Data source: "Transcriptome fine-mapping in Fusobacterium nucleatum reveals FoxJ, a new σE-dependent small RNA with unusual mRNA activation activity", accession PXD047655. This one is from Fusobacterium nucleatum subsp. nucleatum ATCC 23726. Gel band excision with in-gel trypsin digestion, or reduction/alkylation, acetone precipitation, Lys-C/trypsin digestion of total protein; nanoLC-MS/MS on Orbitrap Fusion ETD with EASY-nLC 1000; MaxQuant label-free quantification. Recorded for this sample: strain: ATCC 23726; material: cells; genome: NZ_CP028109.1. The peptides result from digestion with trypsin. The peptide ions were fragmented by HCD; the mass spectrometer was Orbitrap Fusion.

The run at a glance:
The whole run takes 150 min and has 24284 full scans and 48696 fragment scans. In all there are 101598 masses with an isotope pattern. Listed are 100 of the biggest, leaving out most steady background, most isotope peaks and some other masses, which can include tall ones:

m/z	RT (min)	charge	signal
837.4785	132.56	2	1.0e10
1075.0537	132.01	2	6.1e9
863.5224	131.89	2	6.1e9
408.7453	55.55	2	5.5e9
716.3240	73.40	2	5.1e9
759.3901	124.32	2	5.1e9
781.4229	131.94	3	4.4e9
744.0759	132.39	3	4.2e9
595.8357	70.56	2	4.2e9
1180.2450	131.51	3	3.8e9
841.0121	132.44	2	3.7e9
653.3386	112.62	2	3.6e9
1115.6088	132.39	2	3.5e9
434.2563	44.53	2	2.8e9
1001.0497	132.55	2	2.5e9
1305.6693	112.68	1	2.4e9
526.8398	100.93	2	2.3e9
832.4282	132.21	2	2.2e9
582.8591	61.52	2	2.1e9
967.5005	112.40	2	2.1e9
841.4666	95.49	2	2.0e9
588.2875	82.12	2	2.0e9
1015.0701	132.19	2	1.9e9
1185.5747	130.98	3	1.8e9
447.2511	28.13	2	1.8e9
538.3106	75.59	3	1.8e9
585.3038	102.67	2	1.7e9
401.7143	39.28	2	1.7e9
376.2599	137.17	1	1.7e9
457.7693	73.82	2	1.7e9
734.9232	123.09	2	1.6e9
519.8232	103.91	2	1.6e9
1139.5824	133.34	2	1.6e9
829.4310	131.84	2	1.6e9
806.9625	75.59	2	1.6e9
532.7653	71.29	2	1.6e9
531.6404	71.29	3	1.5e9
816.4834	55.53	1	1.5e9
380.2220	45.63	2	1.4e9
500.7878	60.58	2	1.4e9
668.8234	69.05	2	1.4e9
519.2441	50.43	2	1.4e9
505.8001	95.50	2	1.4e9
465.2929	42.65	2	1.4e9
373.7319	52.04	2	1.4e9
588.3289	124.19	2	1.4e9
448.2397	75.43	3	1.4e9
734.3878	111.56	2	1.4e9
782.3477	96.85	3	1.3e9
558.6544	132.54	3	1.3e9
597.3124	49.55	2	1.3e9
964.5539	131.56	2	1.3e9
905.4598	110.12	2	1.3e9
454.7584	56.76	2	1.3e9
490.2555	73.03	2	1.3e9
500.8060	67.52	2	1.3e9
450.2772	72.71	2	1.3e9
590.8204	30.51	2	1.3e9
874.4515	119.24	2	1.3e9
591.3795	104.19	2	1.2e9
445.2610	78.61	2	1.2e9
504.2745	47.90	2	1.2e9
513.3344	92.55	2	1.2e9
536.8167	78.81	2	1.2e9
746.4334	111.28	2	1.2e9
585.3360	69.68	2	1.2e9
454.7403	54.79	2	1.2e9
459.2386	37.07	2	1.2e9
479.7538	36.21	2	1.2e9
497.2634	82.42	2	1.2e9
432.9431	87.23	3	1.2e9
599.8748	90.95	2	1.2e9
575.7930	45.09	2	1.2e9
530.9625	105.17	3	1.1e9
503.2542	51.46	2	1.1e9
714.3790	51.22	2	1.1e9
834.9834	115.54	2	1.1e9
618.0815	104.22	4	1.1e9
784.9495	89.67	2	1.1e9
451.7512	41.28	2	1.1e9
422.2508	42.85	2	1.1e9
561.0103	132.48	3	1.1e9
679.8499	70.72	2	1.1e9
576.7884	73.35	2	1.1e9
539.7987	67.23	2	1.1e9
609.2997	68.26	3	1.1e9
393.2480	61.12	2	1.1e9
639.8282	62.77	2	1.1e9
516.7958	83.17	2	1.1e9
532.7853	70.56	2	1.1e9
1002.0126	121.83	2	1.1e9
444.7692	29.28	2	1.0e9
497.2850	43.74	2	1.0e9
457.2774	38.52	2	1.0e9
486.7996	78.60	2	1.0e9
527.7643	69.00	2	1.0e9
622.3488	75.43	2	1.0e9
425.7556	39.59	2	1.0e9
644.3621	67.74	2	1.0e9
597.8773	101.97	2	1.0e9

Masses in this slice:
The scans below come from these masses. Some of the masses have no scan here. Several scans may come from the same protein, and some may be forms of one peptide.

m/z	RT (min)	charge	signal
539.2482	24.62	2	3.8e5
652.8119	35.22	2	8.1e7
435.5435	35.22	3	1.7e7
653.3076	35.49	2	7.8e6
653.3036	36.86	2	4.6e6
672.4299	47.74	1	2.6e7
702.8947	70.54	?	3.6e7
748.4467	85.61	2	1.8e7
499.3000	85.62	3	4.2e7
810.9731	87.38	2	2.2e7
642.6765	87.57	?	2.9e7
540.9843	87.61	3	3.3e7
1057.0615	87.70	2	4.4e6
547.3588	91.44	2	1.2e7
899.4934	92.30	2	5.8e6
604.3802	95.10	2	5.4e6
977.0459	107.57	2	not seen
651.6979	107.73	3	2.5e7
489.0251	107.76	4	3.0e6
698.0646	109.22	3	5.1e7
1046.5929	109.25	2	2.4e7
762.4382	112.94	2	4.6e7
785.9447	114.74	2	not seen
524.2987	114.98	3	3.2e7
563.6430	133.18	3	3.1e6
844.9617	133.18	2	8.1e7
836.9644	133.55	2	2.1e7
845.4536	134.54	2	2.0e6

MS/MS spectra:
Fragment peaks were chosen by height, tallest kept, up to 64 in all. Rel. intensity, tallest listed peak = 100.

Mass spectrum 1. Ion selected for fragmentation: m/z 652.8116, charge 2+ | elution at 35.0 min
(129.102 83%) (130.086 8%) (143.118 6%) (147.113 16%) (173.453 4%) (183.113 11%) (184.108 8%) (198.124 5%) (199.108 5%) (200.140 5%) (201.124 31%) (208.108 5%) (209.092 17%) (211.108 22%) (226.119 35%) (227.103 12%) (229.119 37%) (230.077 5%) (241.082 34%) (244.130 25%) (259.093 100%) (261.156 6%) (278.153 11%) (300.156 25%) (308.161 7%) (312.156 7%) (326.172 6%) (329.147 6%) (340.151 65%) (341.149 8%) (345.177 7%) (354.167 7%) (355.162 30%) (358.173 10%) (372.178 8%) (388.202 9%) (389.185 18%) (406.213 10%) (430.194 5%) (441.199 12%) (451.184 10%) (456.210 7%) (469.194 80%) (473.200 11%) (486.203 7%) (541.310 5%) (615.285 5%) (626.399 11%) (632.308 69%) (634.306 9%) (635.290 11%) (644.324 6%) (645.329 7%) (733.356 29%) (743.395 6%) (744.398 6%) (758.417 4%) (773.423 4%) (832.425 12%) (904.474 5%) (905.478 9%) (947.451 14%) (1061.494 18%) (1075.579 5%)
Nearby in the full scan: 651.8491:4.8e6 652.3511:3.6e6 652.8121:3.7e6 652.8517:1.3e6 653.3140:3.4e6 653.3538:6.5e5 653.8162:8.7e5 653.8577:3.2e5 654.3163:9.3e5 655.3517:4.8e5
Ions assigned:
mz,ion
147.113,y1
278.153,y2
406.213,y3
632.308,y5
733.356,y6
832.425,y7
947.451,y8
1061.494,y9
244.130,b2
358.173,b3
473.200,b4
129.102,y1-H2O
130.086,y1-NH3
388.202,y3-H2O
389.185,y3-NH3
615.285,y5-NH3
226.119,b2-H2O
227.103,b2-NH3
341.149,b3-NH3
441.199,b8-H2O^2
329.147,int(NDV)
355.162,int(PEQ)
430.194,int(NDVT)
456.210,int(TPEQ)
486.203,int(PEQM)
Potential peptides:
1. DKNDVTPEQMK (99%)

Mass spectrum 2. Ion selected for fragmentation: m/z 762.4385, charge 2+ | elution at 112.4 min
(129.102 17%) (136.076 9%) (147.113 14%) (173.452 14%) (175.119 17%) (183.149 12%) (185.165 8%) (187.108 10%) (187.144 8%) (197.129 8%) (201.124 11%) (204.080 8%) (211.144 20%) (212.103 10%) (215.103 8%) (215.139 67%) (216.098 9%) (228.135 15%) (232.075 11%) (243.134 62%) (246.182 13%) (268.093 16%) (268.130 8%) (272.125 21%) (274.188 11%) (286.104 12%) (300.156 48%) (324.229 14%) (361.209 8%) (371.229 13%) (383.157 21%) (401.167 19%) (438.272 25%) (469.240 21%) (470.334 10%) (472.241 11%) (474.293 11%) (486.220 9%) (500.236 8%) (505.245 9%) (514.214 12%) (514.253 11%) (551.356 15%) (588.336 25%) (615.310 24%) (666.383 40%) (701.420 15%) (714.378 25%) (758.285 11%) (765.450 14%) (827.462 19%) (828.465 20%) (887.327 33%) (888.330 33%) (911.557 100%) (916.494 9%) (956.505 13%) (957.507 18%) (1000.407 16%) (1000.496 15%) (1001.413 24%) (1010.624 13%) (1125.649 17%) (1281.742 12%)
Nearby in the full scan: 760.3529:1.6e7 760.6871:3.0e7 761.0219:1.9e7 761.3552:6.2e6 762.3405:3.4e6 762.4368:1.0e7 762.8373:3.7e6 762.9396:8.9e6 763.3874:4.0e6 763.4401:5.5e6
Ions assigned:
mz,ion
147.113,y1
246.182,y2
361.209,y3
474.293,y4
588.336,y5
701.420,y6
911.557,y8
1010.624,y9
1125.649,y10
1281.742,y12
243.134,b2
300.156,b3
514.253,b5
129.102,y1-H2O
215.139,a2
272.125,int(GVD)
324.229,int(PLL)
401.167,int(EGVD)
438.272,int(PLLN)
551.356,int(PLLNL)
666.383,int(PLLNLD)
Potential peptides:
1. IEGVDVPLLNLDVK (99%)

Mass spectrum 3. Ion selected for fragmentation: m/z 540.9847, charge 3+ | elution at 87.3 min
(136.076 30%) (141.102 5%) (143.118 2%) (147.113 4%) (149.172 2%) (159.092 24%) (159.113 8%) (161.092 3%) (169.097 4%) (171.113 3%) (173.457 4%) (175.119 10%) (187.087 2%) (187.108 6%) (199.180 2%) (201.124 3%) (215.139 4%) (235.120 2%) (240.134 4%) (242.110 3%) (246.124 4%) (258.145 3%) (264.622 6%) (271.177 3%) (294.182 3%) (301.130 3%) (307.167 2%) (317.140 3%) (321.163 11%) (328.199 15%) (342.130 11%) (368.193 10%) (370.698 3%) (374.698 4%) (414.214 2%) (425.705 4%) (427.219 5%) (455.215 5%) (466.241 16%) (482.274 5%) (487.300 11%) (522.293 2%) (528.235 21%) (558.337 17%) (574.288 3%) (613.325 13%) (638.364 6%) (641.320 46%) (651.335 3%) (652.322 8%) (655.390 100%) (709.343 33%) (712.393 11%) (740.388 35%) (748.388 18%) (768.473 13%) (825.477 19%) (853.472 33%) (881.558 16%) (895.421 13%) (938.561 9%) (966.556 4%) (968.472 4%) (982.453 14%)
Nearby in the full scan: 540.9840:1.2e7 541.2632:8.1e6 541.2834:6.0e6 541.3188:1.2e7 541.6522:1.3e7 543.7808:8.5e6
Ions assigned:
mz,ion
175.119,y1
487.300,y4
558.337,y5
655.390,y6
328.199,y6^2
768.473,y7
881.558,y8
317.140,b2
528.235,b4
264.622,b4^2
641.320,b5
321.163,b5^2
740.388,b6
370.698,b6^2
853.472,b7
966.556,b8
271.177,y2-NH3
638.364,y6-NH3
613.325,a5
712.393,a6
825.477,a7
938.561,a8
141.102,int(PA-CO)
169.097,int(PA)
240.134,int(PAA)
368.193,int(PAAQ)
Potential peptides:
1. RC[Carbamidomethyl]PNLVLLPAAQIR (99%)
Apparently also in the isolation window: VSWGWGAYR [z=2] - b2 187.108, y4 466.241, y5 652.322, y6 709.343, y7 895.421, y8 982.453

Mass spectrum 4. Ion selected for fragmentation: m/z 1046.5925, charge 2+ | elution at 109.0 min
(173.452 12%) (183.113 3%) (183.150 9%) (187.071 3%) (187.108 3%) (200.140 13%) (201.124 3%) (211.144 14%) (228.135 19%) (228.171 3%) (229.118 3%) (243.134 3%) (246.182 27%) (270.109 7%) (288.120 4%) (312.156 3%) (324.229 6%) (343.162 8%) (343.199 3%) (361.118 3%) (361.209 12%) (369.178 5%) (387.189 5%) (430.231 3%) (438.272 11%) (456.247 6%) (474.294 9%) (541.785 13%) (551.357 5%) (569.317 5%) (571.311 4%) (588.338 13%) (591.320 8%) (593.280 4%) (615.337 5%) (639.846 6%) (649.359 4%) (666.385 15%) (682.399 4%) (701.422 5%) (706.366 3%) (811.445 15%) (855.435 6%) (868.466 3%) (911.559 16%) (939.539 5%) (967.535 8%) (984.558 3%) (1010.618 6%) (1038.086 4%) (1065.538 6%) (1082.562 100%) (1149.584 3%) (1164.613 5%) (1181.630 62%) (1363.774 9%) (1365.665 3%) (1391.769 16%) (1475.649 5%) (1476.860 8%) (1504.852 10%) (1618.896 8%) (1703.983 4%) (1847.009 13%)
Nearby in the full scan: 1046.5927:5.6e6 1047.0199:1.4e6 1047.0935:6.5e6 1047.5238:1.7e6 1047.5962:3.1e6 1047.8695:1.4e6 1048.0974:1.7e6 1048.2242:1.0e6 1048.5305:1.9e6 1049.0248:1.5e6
Against scan 2, this peptide measures about 568.31 Da heavier. The peaks in common include scan 2's y2, y3, y4, y5, y6 and y8. Shifted by that mass: that scan's b2 to 811.445 (b7 here), b3 to 868.466 (b8 here), b5 to 1082.562 (b10 here).
Ions assigned:
mz,ion
246.182,y2
361.209,y3
474.294,y4
588.338,y5
701.422,y6
911.559,y8
228.135,b2
569.317,b5
682.399,b6
811.445,b7
868.466,b8
967.535,b9
1082.562,b10
541.785,b10^2
1181.630,b11
591.320,b11^2
639.846,b12^2
1391.769,b13
1504.852,b14
1618.896,b15
1847.009,b17
228.171,y2-H2O
343.199,y3-H2O
571.311,y5-NH3
1065.538,b10-NH3
1164.613,b11-NH3
200.140,a2
939.539,a9
1363.774,a13
1476.860,a14
1038.086,p-NH3^2
183.150,int(PL-CO)
187.071,int(EG)
201.124,int(LD-CO)
211.144,int(PL)
229.118,int(LD)
243.134,int(IE)
312.156,int(DVP)
324.229,int(PLL)
343.162,int(NLD)
438.272,int(PLLN)
456.247,int(LNLD)
551.357,int(PLLNL)
666.385,int(PLLNLD)
Potential peptides:
1. NIANRIEGVDVPLLNLDVK (99%)

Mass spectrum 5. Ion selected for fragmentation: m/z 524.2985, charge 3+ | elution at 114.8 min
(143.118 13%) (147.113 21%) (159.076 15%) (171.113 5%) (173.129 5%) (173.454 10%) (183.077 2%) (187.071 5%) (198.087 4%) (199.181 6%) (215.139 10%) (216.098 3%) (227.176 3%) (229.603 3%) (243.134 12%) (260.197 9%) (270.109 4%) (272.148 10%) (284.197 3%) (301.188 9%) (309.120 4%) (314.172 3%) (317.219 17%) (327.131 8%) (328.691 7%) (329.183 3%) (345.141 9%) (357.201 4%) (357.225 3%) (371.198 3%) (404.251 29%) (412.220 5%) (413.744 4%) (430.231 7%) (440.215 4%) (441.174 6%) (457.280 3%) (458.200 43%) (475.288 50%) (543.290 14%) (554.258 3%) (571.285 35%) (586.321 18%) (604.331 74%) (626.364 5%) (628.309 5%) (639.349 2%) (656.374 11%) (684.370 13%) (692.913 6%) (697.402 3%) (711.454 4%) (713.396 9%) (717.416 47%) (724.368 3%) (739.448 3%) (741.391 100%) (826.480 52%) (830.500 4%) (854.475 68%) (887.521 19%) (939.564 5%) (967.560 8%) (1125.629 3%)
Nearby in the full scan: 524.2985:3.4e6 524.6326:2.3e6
Ions assigned:
mz,ion
147.113,y1
260.197,y2
317.219,y3
404.251,y4
475.288,y5
604.331,y6
717.416,y7
830.500,y8
887.521,y9
692.913,y13^2
187.071,b2
458.200,b4
229.603,b4^2
571.285,b5
684.370,b6
741.391,b7
371.198,b7^2
854.475,b8
967.560,b9
457.280,y5-H2O
586.321,y6-H2O
441.174,b4-NH3
554.258,b5-NH3
724.368,b7-NH3
159.076,a2
543.290,a5
656.374,a6
713.396,a7
826.480,a8
939.564,a9
143.118,int(IG-CO)
171.113,int(IG)
198.087,int(ASG-H2O)
199.181,int(II-CO)
215.139,int(LE-CO)
216.098,int(ASG)
227.176,int(II)
243.134,int(LE)
284.197,int(IIG)
314.172,int(LEA)
329.183,int(ASGI)
345.141,int(EASG)
Potential peptides:
1. DADRIIGLLEASGIK (99%)

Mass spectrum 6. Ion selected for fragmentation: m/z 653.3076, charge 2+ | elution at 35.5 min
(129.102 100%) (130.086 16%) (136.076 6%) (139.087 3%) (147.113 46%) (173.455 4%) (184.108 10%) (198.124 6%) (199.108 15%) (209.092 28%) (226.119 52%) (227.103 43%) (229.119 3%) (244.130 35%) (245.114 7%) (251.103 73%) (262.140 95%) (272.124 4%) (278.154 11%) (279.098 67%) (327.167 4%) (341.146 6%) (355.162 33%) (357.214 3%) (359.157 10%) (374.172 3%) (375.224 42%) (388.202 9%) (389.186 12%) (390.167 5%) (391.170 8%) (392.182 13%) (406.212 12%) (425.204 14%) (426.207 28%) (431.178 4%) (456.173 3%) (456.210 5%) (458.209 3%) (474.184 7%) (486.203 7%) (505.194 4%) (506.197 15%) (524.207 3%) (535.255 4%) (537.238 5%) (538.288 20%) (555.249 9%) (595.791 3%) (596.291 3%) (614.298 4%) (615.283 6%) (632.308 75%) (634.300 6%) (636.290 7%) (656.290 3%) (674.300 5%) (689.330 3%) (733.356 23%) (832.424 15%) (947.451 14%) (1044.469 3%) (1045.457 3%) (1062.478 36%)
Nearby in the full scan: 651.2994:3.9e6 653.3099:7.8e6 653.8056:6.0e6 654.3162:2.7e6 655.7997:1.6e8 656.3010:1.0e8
Compared with scan 1, the neutral mass is about 0.99 Da heavier. Recurring here: that scan's b2, y1, y2, y3, y5, y6, y7 and y8. Shifted by that mass: that scan's b3 to 359.157, b4 to 474.184, y9 to 1062.478.
Ions assigned:
mz,ion
147.113,y1
278.154,y2
406.212,y3
535.255,y4
632.308,y5
733.356,y6
832.424,y7
947.451,y8
1062.478,y9
595.791,y10^2
244.130,b2
359.157,b3
474.184,b4
674.300,b6
129.102,y1-H2O
130.086,y1-NH3
388.202,y3-H2O
389.186,y3-NH3
614.298,y5-H2O
615.283,y5-NH3
1044.469,y9-H2O
1045.457,y9-NH3
226.119,b2-H2O
227.103,b2-NH3
341.146,b3-H2O
456.173,b4-H2O
656.290,b6-H2O
199.108,int(TP)
355.162,int(PEQ)
431.178,int(N[Deamidated]DVT)
456.210,int(TPEQ)
486.203,int(PEQM)
596.291,y10^2 M+1
Potential peptides:
1. DKN[Deamidated]DVTPEQMK (99%)

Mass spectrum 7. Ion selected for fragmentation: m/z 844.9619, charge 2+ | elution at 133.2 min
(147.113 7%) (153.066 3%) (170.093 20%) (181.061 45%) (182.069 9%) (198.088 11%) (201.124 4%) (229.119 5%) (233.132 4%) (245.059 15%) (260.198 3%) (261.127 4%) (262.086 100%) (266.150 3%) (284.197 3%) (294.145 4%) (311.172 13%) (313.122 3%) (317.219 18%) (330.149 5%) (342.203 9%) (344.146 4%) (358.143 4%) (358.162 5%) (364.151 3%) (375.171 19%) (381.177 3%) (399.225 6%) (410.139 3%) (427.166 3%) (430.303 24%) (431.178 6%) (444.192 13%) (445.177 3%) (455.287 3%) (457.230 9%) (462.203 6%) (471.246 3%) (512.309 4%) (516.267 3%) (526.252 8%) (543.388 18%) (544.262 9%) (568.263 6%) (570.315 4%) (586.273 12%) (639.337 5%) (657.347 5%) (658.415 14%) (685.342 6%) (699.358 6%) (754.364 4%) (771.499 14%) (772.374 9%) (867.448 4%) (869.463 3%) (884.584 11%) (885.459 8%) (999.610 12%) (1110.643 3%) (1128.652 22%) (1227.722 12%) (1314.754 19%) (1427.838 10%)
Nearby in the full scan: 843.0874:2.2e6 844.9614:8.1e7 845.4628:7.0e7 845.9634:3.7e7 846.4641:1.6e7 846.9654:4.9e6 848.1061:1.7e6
Ions assigned:
mz,ion
147.113,y1
260.198,y2
317.219,y3
430.303,y4
543.388,y5
658.415,y6
771.499,y7
884.584,y8
999.610,y9
1128.652,y10
1227.722,y11
1314.754,y12
1427.838,y13
262.086,b2
375.171,b3
462.203,b4
1110.643,y10-H2O
198.088,b2-CH4SO
245.059,b2-NH3
311.172,b3-CH4SO
358.143,b3-NH3
444.192,b4-H2O
445.177,b4-NH3
201.124,int(LS)
229.119,int(VE)
233.132,int(M[Oxidation]L-CO)
261.127,int(M[Oxidation]L)
284.197,int(ILG)
342.203,int(DIL)
344.146,int(VED)
358.162,int(EDI)
399.225,int(DILG)
431.178,int(SVED)
455.287,int(ILDI)
457.230,int(VEDI)
471.246,int(EDIL)
Potential peptides:
1. NM[Oxidation]LSVEDILDILGIK (95%)

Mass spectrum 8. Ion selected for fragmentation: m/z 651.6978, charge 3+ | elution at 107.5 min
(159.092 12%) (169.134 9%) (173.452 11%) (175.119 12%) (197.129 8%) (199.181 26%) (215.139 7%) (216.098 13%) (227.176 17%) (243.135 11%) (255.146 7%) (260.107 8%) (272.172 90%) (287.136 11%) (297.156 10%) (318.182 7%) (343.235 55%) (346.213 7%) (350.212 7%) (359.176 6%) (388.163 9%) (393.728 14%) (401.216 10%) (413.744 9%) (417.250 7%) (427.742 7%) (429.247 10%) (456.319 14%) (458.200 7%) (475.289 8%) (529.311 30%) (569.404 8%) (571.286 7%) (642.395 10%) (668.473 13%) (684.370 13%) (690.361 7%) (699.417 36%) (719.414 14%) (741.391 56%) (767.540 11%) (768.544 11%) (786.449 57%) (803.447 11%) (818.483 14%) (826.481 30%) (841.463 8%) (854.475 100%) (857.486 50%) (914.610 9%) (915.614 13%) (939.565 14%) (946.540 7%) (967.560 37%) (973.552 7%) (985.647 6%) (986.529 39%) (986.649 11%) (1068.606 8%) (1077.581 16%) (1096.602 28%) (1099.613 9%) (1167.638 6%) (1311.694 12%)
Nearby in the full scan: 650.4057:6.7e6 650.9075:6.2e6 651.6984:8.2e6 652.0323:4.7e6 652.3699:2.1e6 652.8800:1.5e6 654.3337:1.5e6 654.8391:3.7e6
Relative to scan 5, this peptide measures about 382.20 Da heavier. The peaks in common include scan 5's b4, b5, b6, b7, b8 and b9. Moved by the same mass: scan 5's y1 to 529.311 (y4 here), y2 to 642.395 (y5 here), y3 to 699.417 (y6 here), y4 to 786.449 (y7 here), y5 to 857.486 (y8 here).
Ions assigned:
mz,ion
175.119,y1
272.172,y2
401.216,y3
529.311,y4
642.395,y5
699.417,y6
350.212,y6^2
786.449,y7
393.728,y7^2
857.486,y8
429.247,y8^2
986.529,y9
1099.613,y10
458.200,b4
571.286,b5
684.370,b6
741.391,b7
854.475,b8
427.742,b8^2
967.560,b9
1096.602,b10
1167.638,b11
1311.694,b13
841.463,b16^2
255.146,y2-NH3
826.481,a8
939.565,a9
1068.606,a10
199.181,int(II-CO)
215.139,int(LE-CO)
216.098,int(ASG)
227.176,int(II)
243.135,int(LE)
Potential peptides:
1. DADRIIGLLEASGIKEPR (99%)

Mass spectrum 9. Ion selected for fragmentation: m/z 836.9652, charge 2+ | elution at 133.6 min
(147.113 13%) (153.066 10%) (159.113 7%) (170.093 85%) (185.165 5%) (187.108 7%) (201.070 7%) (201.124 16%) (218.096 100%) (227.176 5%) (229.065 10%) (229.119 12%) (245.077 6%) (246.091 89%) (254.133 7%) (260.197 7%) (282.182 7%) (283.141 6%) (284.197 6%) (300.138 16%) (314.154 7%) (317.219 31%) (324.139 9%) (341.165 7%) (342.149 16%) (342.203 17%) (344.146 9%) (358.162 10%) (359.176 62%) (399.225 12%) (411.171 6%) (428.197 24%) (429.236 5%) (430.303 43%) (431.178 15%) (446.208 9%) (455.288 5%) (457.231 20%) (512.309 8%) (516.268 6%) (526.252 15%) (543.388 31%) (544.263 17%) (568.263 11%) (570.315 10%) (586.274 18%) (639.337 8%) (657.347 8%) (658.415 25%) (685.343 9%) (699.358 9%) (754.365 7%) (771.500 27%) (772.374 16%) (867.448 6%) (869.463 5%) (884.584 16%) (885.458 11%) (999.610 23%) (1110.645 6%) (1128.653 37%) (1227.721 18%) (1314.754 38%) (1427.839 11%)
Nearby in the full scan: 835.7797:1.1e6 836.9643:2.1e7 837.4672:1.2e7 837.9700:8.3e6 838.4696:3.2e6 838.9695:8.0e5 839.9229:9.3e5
Relative to scan 7, this peptide measures about 15.99 Da lighter. Recurring here: that scan's y6, y7, y8, y9, y10, y11, y12 and y13. Moved by the same mass: scan 7's b2 to 246.091, b3 to 359.176, b4 to 446.208.
Ions assigned:
mz,ion
147.113,y1
260.197,y2
317.219,y3
430.303,y4
543.388,y5
658.415,y6
771.500,y7
884.584,y8
999.610,y9
1128.653,y10
1227.721,y11
1314.754,y12
1427.839,y13
246.091,b2
359.176,b3
446.208,b4
1110.645,y10-H2O
229.065,b2-NH3
341.165,b3-H2O
342.149,b3-NH3
428.197,b4-H2O
218.096,a2
159.113,int(SV-CO)
187.108,int(SV)
201.124,int(LS)
227.176,int(IL)
229.119,int(VE)
245.077,int(ED)
284.197,int(ILG)
342.203,int(DIL)
344.146,int(VED)
358.162,int(EDI)
399.225,int(DILG)
429.236,int(LSVE)
431.178,int(SVED)
455.288,int(ILDI)
457.231,int(VEDI)
Potential peptides:
1. NMLSVEDILDILGIK (95%)

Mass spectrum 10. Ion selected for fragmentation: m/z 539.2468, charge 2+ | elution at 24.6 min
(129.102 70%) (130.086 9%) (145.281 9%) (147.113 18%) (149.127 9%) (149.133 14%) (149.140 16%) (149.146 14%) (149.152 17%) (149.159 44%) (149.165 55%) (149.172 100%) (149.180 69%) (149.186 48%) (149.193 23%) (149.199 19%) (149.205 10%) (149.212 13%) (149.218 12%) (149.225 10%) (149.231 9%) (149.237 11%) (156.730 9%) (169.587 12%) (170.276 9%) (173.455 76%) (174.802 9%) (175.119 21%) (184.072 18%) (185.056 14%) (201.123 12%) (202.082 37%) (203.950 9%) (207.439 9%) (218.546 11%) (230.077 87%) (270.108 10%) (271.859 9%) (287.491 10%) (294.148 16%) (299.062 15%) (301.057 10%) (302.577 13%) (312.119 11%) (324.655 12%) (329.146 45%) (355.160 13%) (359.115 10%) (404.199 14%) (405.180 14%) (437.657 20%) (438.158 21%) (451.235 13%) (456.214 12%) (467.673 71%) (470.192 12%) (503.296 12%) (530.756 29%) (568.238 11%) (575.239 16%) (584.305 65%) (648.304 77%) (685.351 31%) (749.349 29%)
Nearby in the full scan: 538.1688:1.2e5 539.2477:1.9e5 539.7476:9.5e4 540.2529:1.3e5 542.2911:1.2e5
Ions assigned:
mz,ion
147.113,y1
294.148,y2
648.304,y5
324.655,y5^2
749.349,y6
230.077,b2
329.146,b3
129.102,y1-H2O
130.086,y1-NH3
404.199,y3-H2O
405.180,y3-NH3
584.305,y5-CH4SO
685.351,y6-CH4SO
312.119,b3-NH3
202.082,a2
355.160,int(PEQ)
Potential peptides:
1. NDVTPEQM[Oxidation]K (98%)

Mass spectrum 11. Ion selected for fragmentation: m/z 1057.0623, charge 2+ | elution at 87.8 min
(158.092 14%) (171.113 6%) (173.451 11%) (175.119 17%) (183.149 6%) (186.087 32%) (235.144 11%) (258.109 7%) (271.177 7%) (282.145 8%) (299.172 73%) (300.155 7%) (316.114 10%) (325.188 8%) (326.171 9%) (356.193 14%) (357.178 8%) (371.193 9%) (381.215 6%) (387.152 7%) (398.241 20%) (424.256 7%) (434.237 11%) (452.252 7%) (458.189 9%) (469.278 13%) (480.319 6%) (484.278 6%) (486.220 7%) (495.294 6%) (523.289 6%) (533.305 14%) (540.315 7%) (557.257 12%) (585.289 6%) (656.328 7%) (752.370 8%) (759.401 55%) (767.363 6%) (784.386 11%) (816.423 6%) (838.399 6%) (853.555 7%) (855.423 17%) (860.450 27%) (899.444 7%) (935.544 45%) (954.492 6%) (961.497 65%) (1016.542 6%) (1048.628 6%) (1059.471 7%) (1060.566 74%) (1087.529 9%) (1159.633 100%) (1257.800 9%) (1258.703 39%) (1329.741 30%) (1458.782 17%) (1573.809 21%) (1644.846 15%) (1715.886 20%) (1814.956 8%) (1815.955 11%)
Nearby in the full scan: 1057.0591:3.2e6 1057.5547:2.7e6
Ions assigned:
mz,ion
175.119,y1
434.237,y4
533.305,y5
759.401,y7
860.450,y8
961.497,y9
1060.566,y10
1159.633,y11
1258.703,y12
1329.741,y13
1458.782,y14
1573.809,y15
1644.846,y16
1715.886,y17
1814.956,y18
186.087,b2
299.172,b3
398.241,b4
469.278,b5
540.315,b6
784.386,b8
855.423,b9
954.492,b10
282.145,b3-NH3
381.215,b4-NH3
452.252,b5-NH3
523.289,b6-NH3
767.363,b8-NH3
838.399,b9-NH3
158.092,a2
271.177,a3
171.113,int(VA)
258.109,int(AAD)
300.155,int(EAV)
316.114,int(ADE)
326.171,int(PEV)
357.178,int(VAAD)
387.152,int(AADE)
585.289,int(PEVSAT)
1815.955,y18 M+1
Potential peptides:
1. NAIVAADEAVVVTTPEVSATR (99%)

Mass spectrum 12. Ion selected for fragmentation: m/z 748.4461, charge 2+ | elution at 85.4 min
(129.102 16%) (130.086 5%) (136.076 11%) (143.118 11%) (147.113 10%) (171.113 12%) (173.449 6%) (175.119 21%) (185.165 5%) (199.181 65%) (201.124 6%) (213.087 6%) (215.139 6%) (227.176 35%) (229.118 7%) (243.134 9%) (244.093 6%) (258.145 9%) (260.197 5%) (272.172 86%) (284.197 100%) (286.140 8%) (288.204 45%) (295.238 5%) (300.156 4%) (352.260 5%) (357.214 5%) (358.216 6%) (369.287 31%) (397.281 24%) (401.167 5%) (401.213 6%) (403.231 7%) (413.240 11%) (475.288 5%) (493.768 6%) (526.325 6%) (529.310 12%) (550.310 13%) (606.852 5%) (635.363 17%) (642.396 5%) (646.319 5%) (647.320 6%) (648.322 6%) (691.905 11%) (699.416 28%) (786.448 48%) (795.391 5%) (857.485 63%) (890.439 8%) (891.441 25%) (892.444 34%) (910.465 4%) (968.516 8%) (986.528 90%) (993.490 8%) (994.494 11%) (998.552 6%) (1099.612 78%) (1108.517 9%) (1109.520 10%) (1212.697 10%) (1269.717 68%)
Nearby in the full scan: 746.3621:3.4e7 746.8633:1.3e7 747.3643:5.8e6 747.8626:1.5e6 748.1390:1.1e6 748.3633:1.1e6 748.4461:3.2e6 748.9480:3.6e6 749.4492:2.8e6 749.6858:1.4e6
Relative to scan 8, this peptide measures about 457.19 Da lighter. Recurring here: that scan's y3, y4, y5, y6, y7, y8, y9 and y10. Moved by the same mass: that scan's b6 to 227.176 (b2 here), b7 to 284.197 (b3 here), b8 to 397.281 (b4 here).
Ions assigned:
mz,ion
175.119,y1
272.172,y2
401.213,y3
529.310,y4
642.396,y5
699.416,y6
786.448,y7
857.485,y8
986.528,y9
493.768,y9^2
1099.612,y10
550.310,y10^2
1212.697,y11
606.852,y11^2
1269.717,y12
635.363,y12^2
691.905,y13^2
227.176,b2
284.197,b3
397.281,b4
968.516,y9-H2O
199.181,a2
369.287,a4
143.118,int(IG-CO)
171.113,int(IG)
215.139,int(LE-CO)
243.134,int(LE)
258.145,int(KE)
413.240,int(GLLE)
Potential peptides:
1. IIGLLEASGIKEPR (99%)

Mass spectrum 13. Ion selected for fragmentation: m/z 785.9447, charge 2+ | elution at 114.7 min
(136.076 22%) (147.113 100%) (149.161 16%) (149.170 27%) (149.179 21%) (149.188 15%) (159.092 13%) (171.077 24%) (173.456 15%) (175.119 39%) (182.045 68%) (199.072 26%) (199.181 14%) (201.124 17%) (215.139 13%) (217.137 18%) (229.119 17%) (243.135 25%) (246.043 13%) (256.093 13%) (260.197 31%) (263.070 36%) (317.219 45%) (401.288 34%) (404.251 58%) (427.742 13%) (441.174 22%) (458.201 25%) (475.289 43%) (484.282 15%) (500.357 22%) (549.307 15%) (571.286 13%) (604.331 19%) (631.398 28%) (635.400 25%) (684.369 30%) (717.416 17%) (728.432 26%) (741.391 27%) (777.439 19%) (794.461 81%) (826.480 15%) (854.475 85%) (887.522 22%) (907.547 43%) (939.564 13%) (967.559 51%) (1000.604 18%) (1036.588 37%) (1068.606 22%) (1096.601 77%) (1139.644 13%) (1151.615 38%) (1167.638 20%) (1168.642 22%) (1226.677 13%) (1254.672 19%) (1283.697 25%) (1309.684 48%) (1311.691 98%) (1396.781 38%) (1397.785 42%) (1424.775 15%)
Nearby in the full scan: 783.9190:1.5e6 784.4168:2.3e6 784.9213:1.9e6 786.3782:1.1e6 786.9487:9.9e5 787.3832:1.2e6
Same neutral mass as scan 5, at another charge and at about the same time. The peaks in common include scan 5's y1, y2, y3, y4, y5, y6, y7 and y9.
Ions assigned:
mz,ion
147.113,y1
260.197,y2
317.219,y3
404.251,y4
475.289,y5
604.331,y6
717.416,y7
887.522,y9
1000.604,y10
635.400,y12^2
728.432,y14^2
458.201,b4
571.286,b5
684.369,b6
741.391,b7
854.475,b8
427.742,b8^2
967.559,b9
484.282,b9^2
1096.601,b10
1167.638,b11
1254.672,b12
1311.691,b13
1424.775,b14
441.174,b4-NH3
826.480,a8
939.564,a9
1068.606,a10
1139.644,a11
1226.677,a12
1283.697,a13
1396.781,a14
777.439,p-NH3^2
215.139,int(LE-CO)
243.135,int(LE)
1168.642,b11 M+1
1397.785,a14 M+1
Potential peptides:
1. DADRIIGLLEASGIK (99%)

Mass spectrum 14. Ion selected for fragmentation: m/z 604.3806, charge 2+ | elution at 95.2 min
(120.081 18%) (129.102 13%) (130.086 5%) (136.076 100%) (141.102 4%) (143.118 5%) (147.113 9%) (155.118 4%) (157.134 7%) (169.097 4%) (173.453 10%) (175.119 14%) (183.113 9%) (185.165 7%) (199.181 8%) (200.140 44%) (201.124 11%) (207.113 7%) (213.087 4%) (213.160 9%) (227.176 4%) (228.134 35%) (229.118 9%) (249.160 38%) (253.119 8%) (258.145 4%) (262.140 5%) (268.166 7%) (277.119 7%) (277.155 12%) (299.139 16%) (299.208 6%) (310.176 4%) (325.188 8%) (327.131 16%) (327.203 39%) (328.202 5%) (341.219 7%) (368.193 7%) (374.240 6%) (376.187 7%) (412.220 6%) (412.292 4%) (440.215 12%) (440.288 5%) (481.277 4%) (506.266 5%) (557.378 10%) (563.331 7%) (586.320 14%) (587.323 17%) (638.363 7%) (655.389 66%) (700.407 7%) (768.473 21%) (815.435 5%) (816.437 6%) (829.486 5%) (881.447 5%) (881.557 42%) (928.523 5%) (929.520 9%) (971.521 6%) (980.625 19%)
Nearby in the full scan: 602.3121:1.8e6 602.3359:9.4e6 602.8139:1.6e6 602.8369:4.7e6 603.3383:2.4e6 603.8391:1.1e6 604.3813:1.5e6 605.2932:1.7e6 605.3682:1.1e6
Against scan 3, the neutral mass is about 413.19 Da lighter. Recurring here: scan 3's y1, y6, y6^2, y7 and y8. Moved by the same mass: scan 3's b5 to 228.134 (b2 here), b6 to 327.203 (b3 here), b7 to 440.288 (b4 here).
Ions assigned:
mz,ion
175.119,y1
655.389,y6
328.202,y6^2
768.473,y7
881.557,y8
980.625,y9
228.134,b2
327.203,b3
440.288,b4
638.363,y6-NH3
310.176,b3-NH3
200.140,a2
299.208,a3
412.292,a4
368.193,int(PAAQ)
481.277,int(PAAQI)
Potential peptides:
1. NLVLLPAAQIR (99%)

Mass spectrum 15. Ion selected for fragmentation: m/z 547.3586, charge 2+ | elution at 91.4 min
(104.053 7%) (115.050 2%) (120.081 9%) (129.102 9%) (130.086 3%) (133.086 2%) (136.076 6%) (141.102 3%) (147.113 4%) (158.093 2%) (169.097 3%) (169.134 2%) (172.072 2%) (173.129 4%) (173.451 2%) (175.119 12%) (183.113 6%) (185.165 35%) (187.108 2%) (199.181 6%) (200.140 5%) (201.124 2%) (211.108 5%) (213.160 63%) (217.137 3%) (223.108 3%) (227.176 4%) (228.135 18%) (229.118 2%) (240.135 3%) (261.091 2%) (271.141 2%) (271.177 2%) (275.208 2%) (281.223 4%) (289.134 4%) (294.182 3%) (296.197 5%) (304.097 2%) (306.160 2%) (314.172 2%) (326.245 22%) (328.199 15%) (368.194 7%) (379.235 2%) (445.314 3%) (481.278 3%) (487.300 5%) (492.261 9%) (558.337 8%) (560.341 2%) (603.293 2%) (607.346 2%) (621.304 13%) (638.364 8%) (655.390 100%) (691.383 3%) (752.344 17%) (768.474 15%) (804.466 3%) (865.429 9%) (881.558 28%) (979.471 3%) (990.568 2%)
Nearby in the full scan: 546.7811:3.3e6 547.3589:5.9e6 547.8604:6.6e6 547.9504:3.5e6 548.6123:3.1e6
Against scan 14, the neutral mass is about 114.04 Da lighter. Shared peaks include that scan's y1, y6, y6^2, y7 and y8. Shifted by that mass: that scan's b3 to 213.160 (b2 here), b4 to 326.245 (b3 here).
Ions assigned:
mz,ion
175.119,y1
487.300,y4
558.337,y5
655.390,y6
328.199,y6^2
768.474,y7
881.558,y8
213.160,b2
326.245,b3
158.093,y1-NH3
271.177,y2-NH3
638.364,y6-NH3
185.165,a2
141.102,int(PA-CO)
169.097,int(PA)
199.181,int(LL-CO)
227.176,int(LL)
240.135,int(PAA)
271.141,int(AAQ)
368.194,int(PAAQ)
481.278,int(PAAQI)
Potential peptides:
1. LVLLPAAQIR (99%)

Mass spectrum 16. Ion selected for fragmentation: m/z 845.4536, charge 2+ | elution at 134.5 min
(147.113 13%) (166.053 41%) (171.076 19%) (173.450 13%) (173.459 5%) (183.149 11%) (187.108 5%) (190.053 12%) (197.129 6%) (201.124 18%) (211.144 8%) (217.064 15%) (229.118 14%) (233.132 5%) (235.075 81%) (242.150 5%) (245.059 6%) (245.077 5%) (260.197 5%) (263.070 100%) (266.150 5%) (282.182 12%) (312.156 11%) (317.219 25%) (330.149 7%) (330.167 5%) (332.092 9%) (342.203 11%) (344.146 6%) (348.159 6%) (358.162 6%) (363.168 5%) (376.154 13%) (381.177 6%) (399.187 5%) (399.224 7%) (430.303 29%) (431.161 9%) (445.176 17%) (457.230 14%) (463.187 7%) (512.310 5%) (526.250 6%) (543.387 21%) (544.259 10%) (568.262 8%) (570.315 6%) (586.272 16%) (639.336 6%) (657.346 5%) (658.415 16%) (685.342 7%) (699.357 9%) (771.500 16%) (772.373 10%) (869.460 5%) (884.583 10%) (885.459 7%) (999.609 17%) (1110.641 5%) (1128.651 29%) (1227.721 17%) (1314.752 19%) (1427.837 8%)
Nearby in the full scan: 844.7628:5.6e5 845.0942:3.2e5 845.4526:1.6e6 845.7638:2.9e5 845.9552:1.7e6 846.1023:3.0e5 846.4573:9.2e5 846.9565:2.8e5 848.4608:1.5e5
Relative to scan 7, this peptide measures about 0.98 Da heavier. Recurring here: scan 7's y6, y7, y8, y9, y10, y11, y12 and y13. Moved by the same mass: scan 7's b2 to 263.070, b3 to 376.154, b4 to 463.187.
Ions assigned:
mz,ion
147.113,y1
260.197,y2
317.219,y3
430.303,y4
543.387,y5
658.415,y6
771.500,y7
884.583,y8
999.609,y9
1128.651,y10
1227.721,y11
1314.752,y12
1427.837,y13
263.070,b2
376.154,b3
463.187,b4
1110.641,y10-H2O
245.059,b2-H2O
312.156,b3-CH4SO
399.187,b4-CH4SO
445.176,b4-H2O
235.075,a2
348.159,a3
187.108,int(SV)
201.124,int(LS)
229.118,int(VE)
245.077,int(ED)
342.203,int(DIL)
344.146,int(VED)
358.162,int(EDI)
399.224,int(DILG)
457.230,int(VEDI)
Potential peptides:
1. N[Deamidated]M[Oxidation]LSVEDILDILGIK (99%)

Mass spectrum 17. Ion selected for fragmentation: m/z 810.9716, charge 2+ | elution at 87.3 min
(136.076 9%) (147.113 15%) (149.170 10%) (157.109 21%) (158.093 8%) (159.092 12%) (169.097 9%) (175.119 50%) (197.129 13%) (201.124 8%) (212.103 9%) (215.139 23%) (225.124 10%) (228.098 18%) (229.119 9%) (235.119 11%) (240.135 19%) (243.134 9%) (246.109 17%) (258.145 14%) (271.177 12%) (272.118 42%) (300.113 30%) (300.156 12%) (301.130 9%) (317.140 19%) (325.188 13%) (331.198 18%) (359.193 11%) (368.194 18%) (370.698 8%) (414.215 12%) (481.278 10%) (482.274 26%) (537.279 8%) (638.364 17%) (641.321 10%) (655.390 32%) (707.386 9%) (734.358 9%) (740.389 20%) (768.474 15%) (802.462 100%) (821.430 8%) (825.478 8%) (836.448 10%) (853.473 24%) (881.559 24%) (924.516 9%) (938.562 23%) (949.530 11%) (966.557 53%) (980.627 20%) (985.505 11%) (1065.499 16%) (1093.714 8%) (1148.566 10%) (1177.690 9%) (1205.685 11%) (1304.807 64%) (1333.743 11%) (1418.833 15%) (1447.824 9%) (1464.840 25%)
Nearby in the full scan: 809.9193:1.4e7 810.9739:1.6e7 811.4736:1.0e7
Same neutral mass as scan 3, at another charge and at about the same time. The peaks in common include that scan's b5, b6, b7, b8, y1, y6, y7 and y8.
Ions assigned:
mz,ion
175.119,y1
655.390,y6
768.474,y7
881.559,y8
980.627,y9
1093.714,y10
1304.807,y12
1464.840,y13
317.140,b2
641.321,b5
740.389,b6
853.473,b7
966.557,b8
1205.685,b11
1333.743,b12
157.109,y1-H2O
158.093,y1-NH3
271.177,y2-NH3
638.364,y6-NH3
1447.824,y13-NH3
300.113,b2-NH3
836.448,b7-NH3
949.530,b8-NH3
825.478,a7
938.562,a8
1177.690,a11
802.462,p-NH3^2
169.097,int(PA)
212.103,int(PN)
240.135,int(PAA)
325.188,int(PNL)
368.194,int(PAAQ)
481.278,int(PAAQI)
Potential peptides:
1. RC[Carbamidomethyl]PNLVLLPAAQIR (99%)

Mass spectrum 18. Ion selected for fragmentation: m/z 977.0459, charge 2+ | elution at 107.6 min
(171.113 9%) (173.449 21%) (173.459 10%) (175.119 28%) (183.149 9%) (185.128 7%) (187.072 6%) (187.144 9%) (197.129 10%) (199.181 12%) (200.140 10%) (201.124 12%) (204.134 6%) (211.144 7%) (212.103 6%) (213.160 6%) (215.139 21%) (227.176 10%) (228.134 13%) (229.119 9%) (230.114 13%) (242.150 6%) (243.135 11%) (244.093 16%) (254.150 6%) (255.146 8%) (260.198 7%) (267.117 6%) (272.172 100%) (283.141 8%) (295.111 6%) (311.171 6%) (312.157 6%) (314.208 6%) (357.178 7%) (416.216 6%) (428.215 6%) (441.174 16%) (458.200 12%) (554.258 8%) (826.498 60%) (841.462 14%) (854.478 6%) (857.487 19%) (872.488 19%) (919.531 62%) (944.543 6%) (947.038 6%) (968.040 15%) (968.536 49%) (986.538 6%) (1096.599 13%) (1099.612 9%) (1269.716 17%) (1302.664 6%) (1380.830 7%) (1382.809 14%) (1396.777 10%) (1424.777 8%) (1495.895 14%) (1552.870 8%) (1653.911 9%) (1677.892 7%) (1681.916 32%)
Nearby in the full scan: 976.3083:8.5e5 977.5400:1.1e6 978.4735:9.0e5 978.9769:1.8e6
Same neutral mass as scan 8, in a different charge state and at about the same time. Recurring here: scan 8's b8, b10, b16^2, y1, y2, y8, y9 and y10.
Ions assigned:
mz,ion
175.119,y1
272.172,y2
857.487,y8
986.538,y9
1099.612,y10
1269.716,y12
1382.809,y13
1495.895,y14
826.498,y15^2
919.531,y17^2
187.072,b2
458.200,b4
854.478,b8
1096.599,b10
1424.777,b14
1552.870,b15
1681.916,b16
841.462,b16^2
255.146,y2-NH3
441.174,b4-NH3
554.258,b5-NH3
1396.777,a14
1653.911,a16
968.040,p-H2O^2
968.536,p-NH3^2
171.113,int(IG)
199.181,int(II-CO)
215.139,int(LE-CO)
227.176,int(II)
243.135,int(LE)
Potential peptides:
1. DADRIIGLLEASGIKEPR (99%)

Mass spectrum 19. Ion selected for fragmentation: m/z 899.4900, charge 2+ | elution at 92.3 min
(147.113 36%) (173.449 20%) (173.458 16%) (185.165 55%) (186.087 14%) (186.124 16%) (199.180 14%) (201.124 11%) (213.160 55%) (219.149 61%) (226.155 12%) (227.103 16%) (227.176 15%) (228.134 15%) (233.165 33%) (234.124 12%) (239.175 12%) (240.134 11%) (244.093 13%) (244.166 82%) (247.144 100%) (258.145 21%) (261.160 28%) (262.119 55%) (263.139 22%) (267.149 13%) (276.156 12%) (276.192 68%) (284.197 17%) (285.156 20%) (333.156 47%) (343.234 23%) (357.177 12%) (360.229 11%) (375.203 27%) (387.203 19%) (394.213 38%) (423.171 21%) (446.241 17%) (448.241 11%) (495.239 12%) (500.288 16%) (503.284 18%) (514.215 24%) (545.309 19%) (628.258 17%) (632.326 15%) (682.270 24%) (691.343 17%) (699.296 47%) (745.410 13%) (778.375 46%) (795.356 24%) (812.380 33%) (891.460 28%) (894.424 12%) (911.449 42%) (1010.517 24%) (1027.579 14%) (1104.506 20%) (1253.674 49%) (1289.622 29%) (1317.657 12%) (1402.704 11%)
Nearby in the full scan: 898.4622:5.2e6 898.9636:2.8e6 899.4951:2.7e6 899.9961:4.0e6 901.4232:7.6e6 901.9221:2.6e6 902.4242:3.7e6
Ions assigned:
mz,ion
147.113,y1
244.166,y2
343.234,y3
1027.579,y10
1253.674,y12
213.160,b2
360.229,b3
545.309,b5
226.155,y2-H2O
185.165,a2
284.197,int(AIV)
333.156,int(FNA)
375.203,int(LFN)
446.241,int(LFNA)
514.215,int(PESAE)
628.258,int(PESAEN)
Potential peptides:
1. VLFNAPESAENAIVVPK (90%)
Apparently also in the isolation window: VFFLGKDEDIENLEK [z=2] - b2 247.144, y2 276.156, b3 394.213, y4 503.284, y5 632.326, y6 745.410, y9 1104.506, y11 1289.622, y12 1402.704

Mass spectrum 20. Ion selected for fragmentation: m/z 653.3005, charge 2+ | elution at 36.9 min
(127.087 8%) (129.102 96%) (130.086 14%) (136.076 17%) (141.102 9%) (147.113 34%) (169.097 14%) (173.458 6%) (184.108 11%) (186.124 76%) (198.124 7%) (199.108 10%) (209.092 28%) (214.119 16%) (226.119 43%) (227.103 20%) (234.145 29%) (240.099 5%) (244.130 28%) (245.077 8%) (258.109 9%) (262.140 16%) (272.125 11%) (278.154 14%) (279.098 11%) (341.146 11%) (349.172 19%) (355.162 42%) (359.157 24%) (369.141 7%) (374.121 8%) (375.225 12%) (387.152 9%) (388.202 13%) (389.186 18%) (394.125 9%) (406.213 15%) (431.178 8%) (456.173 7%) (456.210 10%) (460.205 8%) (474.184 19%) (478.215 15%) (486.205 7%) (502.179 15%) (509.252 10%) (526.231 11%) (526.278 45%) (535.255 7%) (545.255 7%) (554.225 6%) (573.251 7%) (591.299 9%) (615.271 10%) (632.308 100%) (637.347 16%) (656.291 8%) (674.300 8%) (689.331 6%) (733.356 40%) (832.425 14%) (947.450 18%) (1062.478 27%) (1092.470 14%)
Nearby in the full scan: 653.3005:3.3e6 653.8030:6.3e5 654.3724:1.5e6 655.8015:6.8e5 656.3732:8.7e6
The same precursor as scan 6. The peaks in common include that scan's y2, y3, y4, y5, y6, y7, y8 and y9.
Ions assigned:
mz,ion
147.113,y1
278.154,y2
406.213,y3
535.255,y4
632.308,y5
733.356,y6
832.425,y7
947.450,y8
1062.478,y9
244.130,b2
359.157,b3
474.184,b4
573.251,b5
674.300,b6
129.102,y1-H2O
130.086,y1-NH3
388.202,y3-H2O
389.186,y3-NH3
226.119,b2-H2O
227.103,b2-NH3
341.146,b3-H2O
456.173,b4-H2O
656.291,b6-H2O
545.255,a5
199.108,int(TP)
240.099,int(EQ-H2O)
258.109,int(EQ)
355.162,int(PEQ)
431.178,int(N[Deamidated]DVT)
456.210,int(TPEQ)
486.205,int(PEQM)
Potential peptides:
1. DKN[Deamidated]DVTPEQMK (99%)

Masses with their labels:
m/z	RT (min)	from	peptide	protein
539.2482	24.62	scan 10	NDVTPEQM[Oxidation]K	minD
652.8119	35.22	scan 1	DKNDVTPEQMK	minD
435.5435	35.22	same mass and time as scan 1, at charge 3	DKNDVTPEQMK	minD
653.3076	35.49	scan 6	DKN[Deamidated]DVTPEQMK	minD
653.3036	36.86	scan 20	DKN[Deamidated]DVTPEQMK	minD
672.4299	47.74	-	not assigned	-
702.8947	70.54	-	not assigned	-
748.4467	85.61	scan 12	IIGLLEASGIKEPR	minD
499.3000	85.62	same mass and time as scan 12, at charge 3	IIGLLEASGIKEPR	minD
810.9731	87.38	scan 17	RC[Carbamidomethyl]PNLVLLPAAQIR	minD
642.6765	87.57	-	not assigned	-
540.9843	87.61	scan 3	RC[Carbamidomethyl]PNLVLLPAAQIR	minD
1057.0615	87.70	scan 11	NAIVAADEAVVVTTPEVSATR	minD
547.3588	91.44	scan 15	LVLLPAAQIR	minD
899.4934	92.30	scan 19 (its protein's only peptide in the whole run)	VLFNAPESAENAIVVPK	gatC (rests on one peptide)
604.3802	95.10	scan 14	NLVLLPAAQIR	minD
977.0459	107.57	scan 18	DADRIIGLLEASGIKEPR	minD
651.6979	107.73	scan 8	DADRIIGLLEASGIKEPR	minD
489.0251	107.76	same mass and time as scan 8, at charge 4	DADRIIGLLEASGIKEPR	minD
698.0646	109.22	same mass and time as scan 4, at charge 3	NIANRIEGVDVPLLNLDVK	minD
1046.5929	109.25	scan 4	NIANRIEGVDVPLLNLDVK	minD
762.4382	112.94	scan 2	IEGVDVPLLNLDVK	minD
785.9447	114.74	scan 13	DADRIIGLLEASGIK	minD
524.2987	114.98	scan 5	DADRIIGLLEASGIK	minD
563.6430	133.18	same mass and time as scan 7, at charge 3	NM[Oxidation]LSVEDILDILGIK	minD
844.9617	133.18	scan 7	NM[Oxidation]LSVEDILDILGIK	minD
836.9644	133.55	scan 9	NMLSVEDILDILGIK	minD
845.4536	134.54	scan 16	N[Deamidated]M[Oxidation]LSVEDILDILGIK	minD

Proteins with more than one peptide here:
- Scans 1, 2, 3, 4, 5, 6, 7, 8, 9, 10, 11, 12, 13, 14, 15, 16, 17, 18 and 20: 12 peptides of Septum site-determining protein MinD (minD, D5RC51). These scans cover residues 80-104, 131-169, 184-198 and 233-251 of its 264 residues.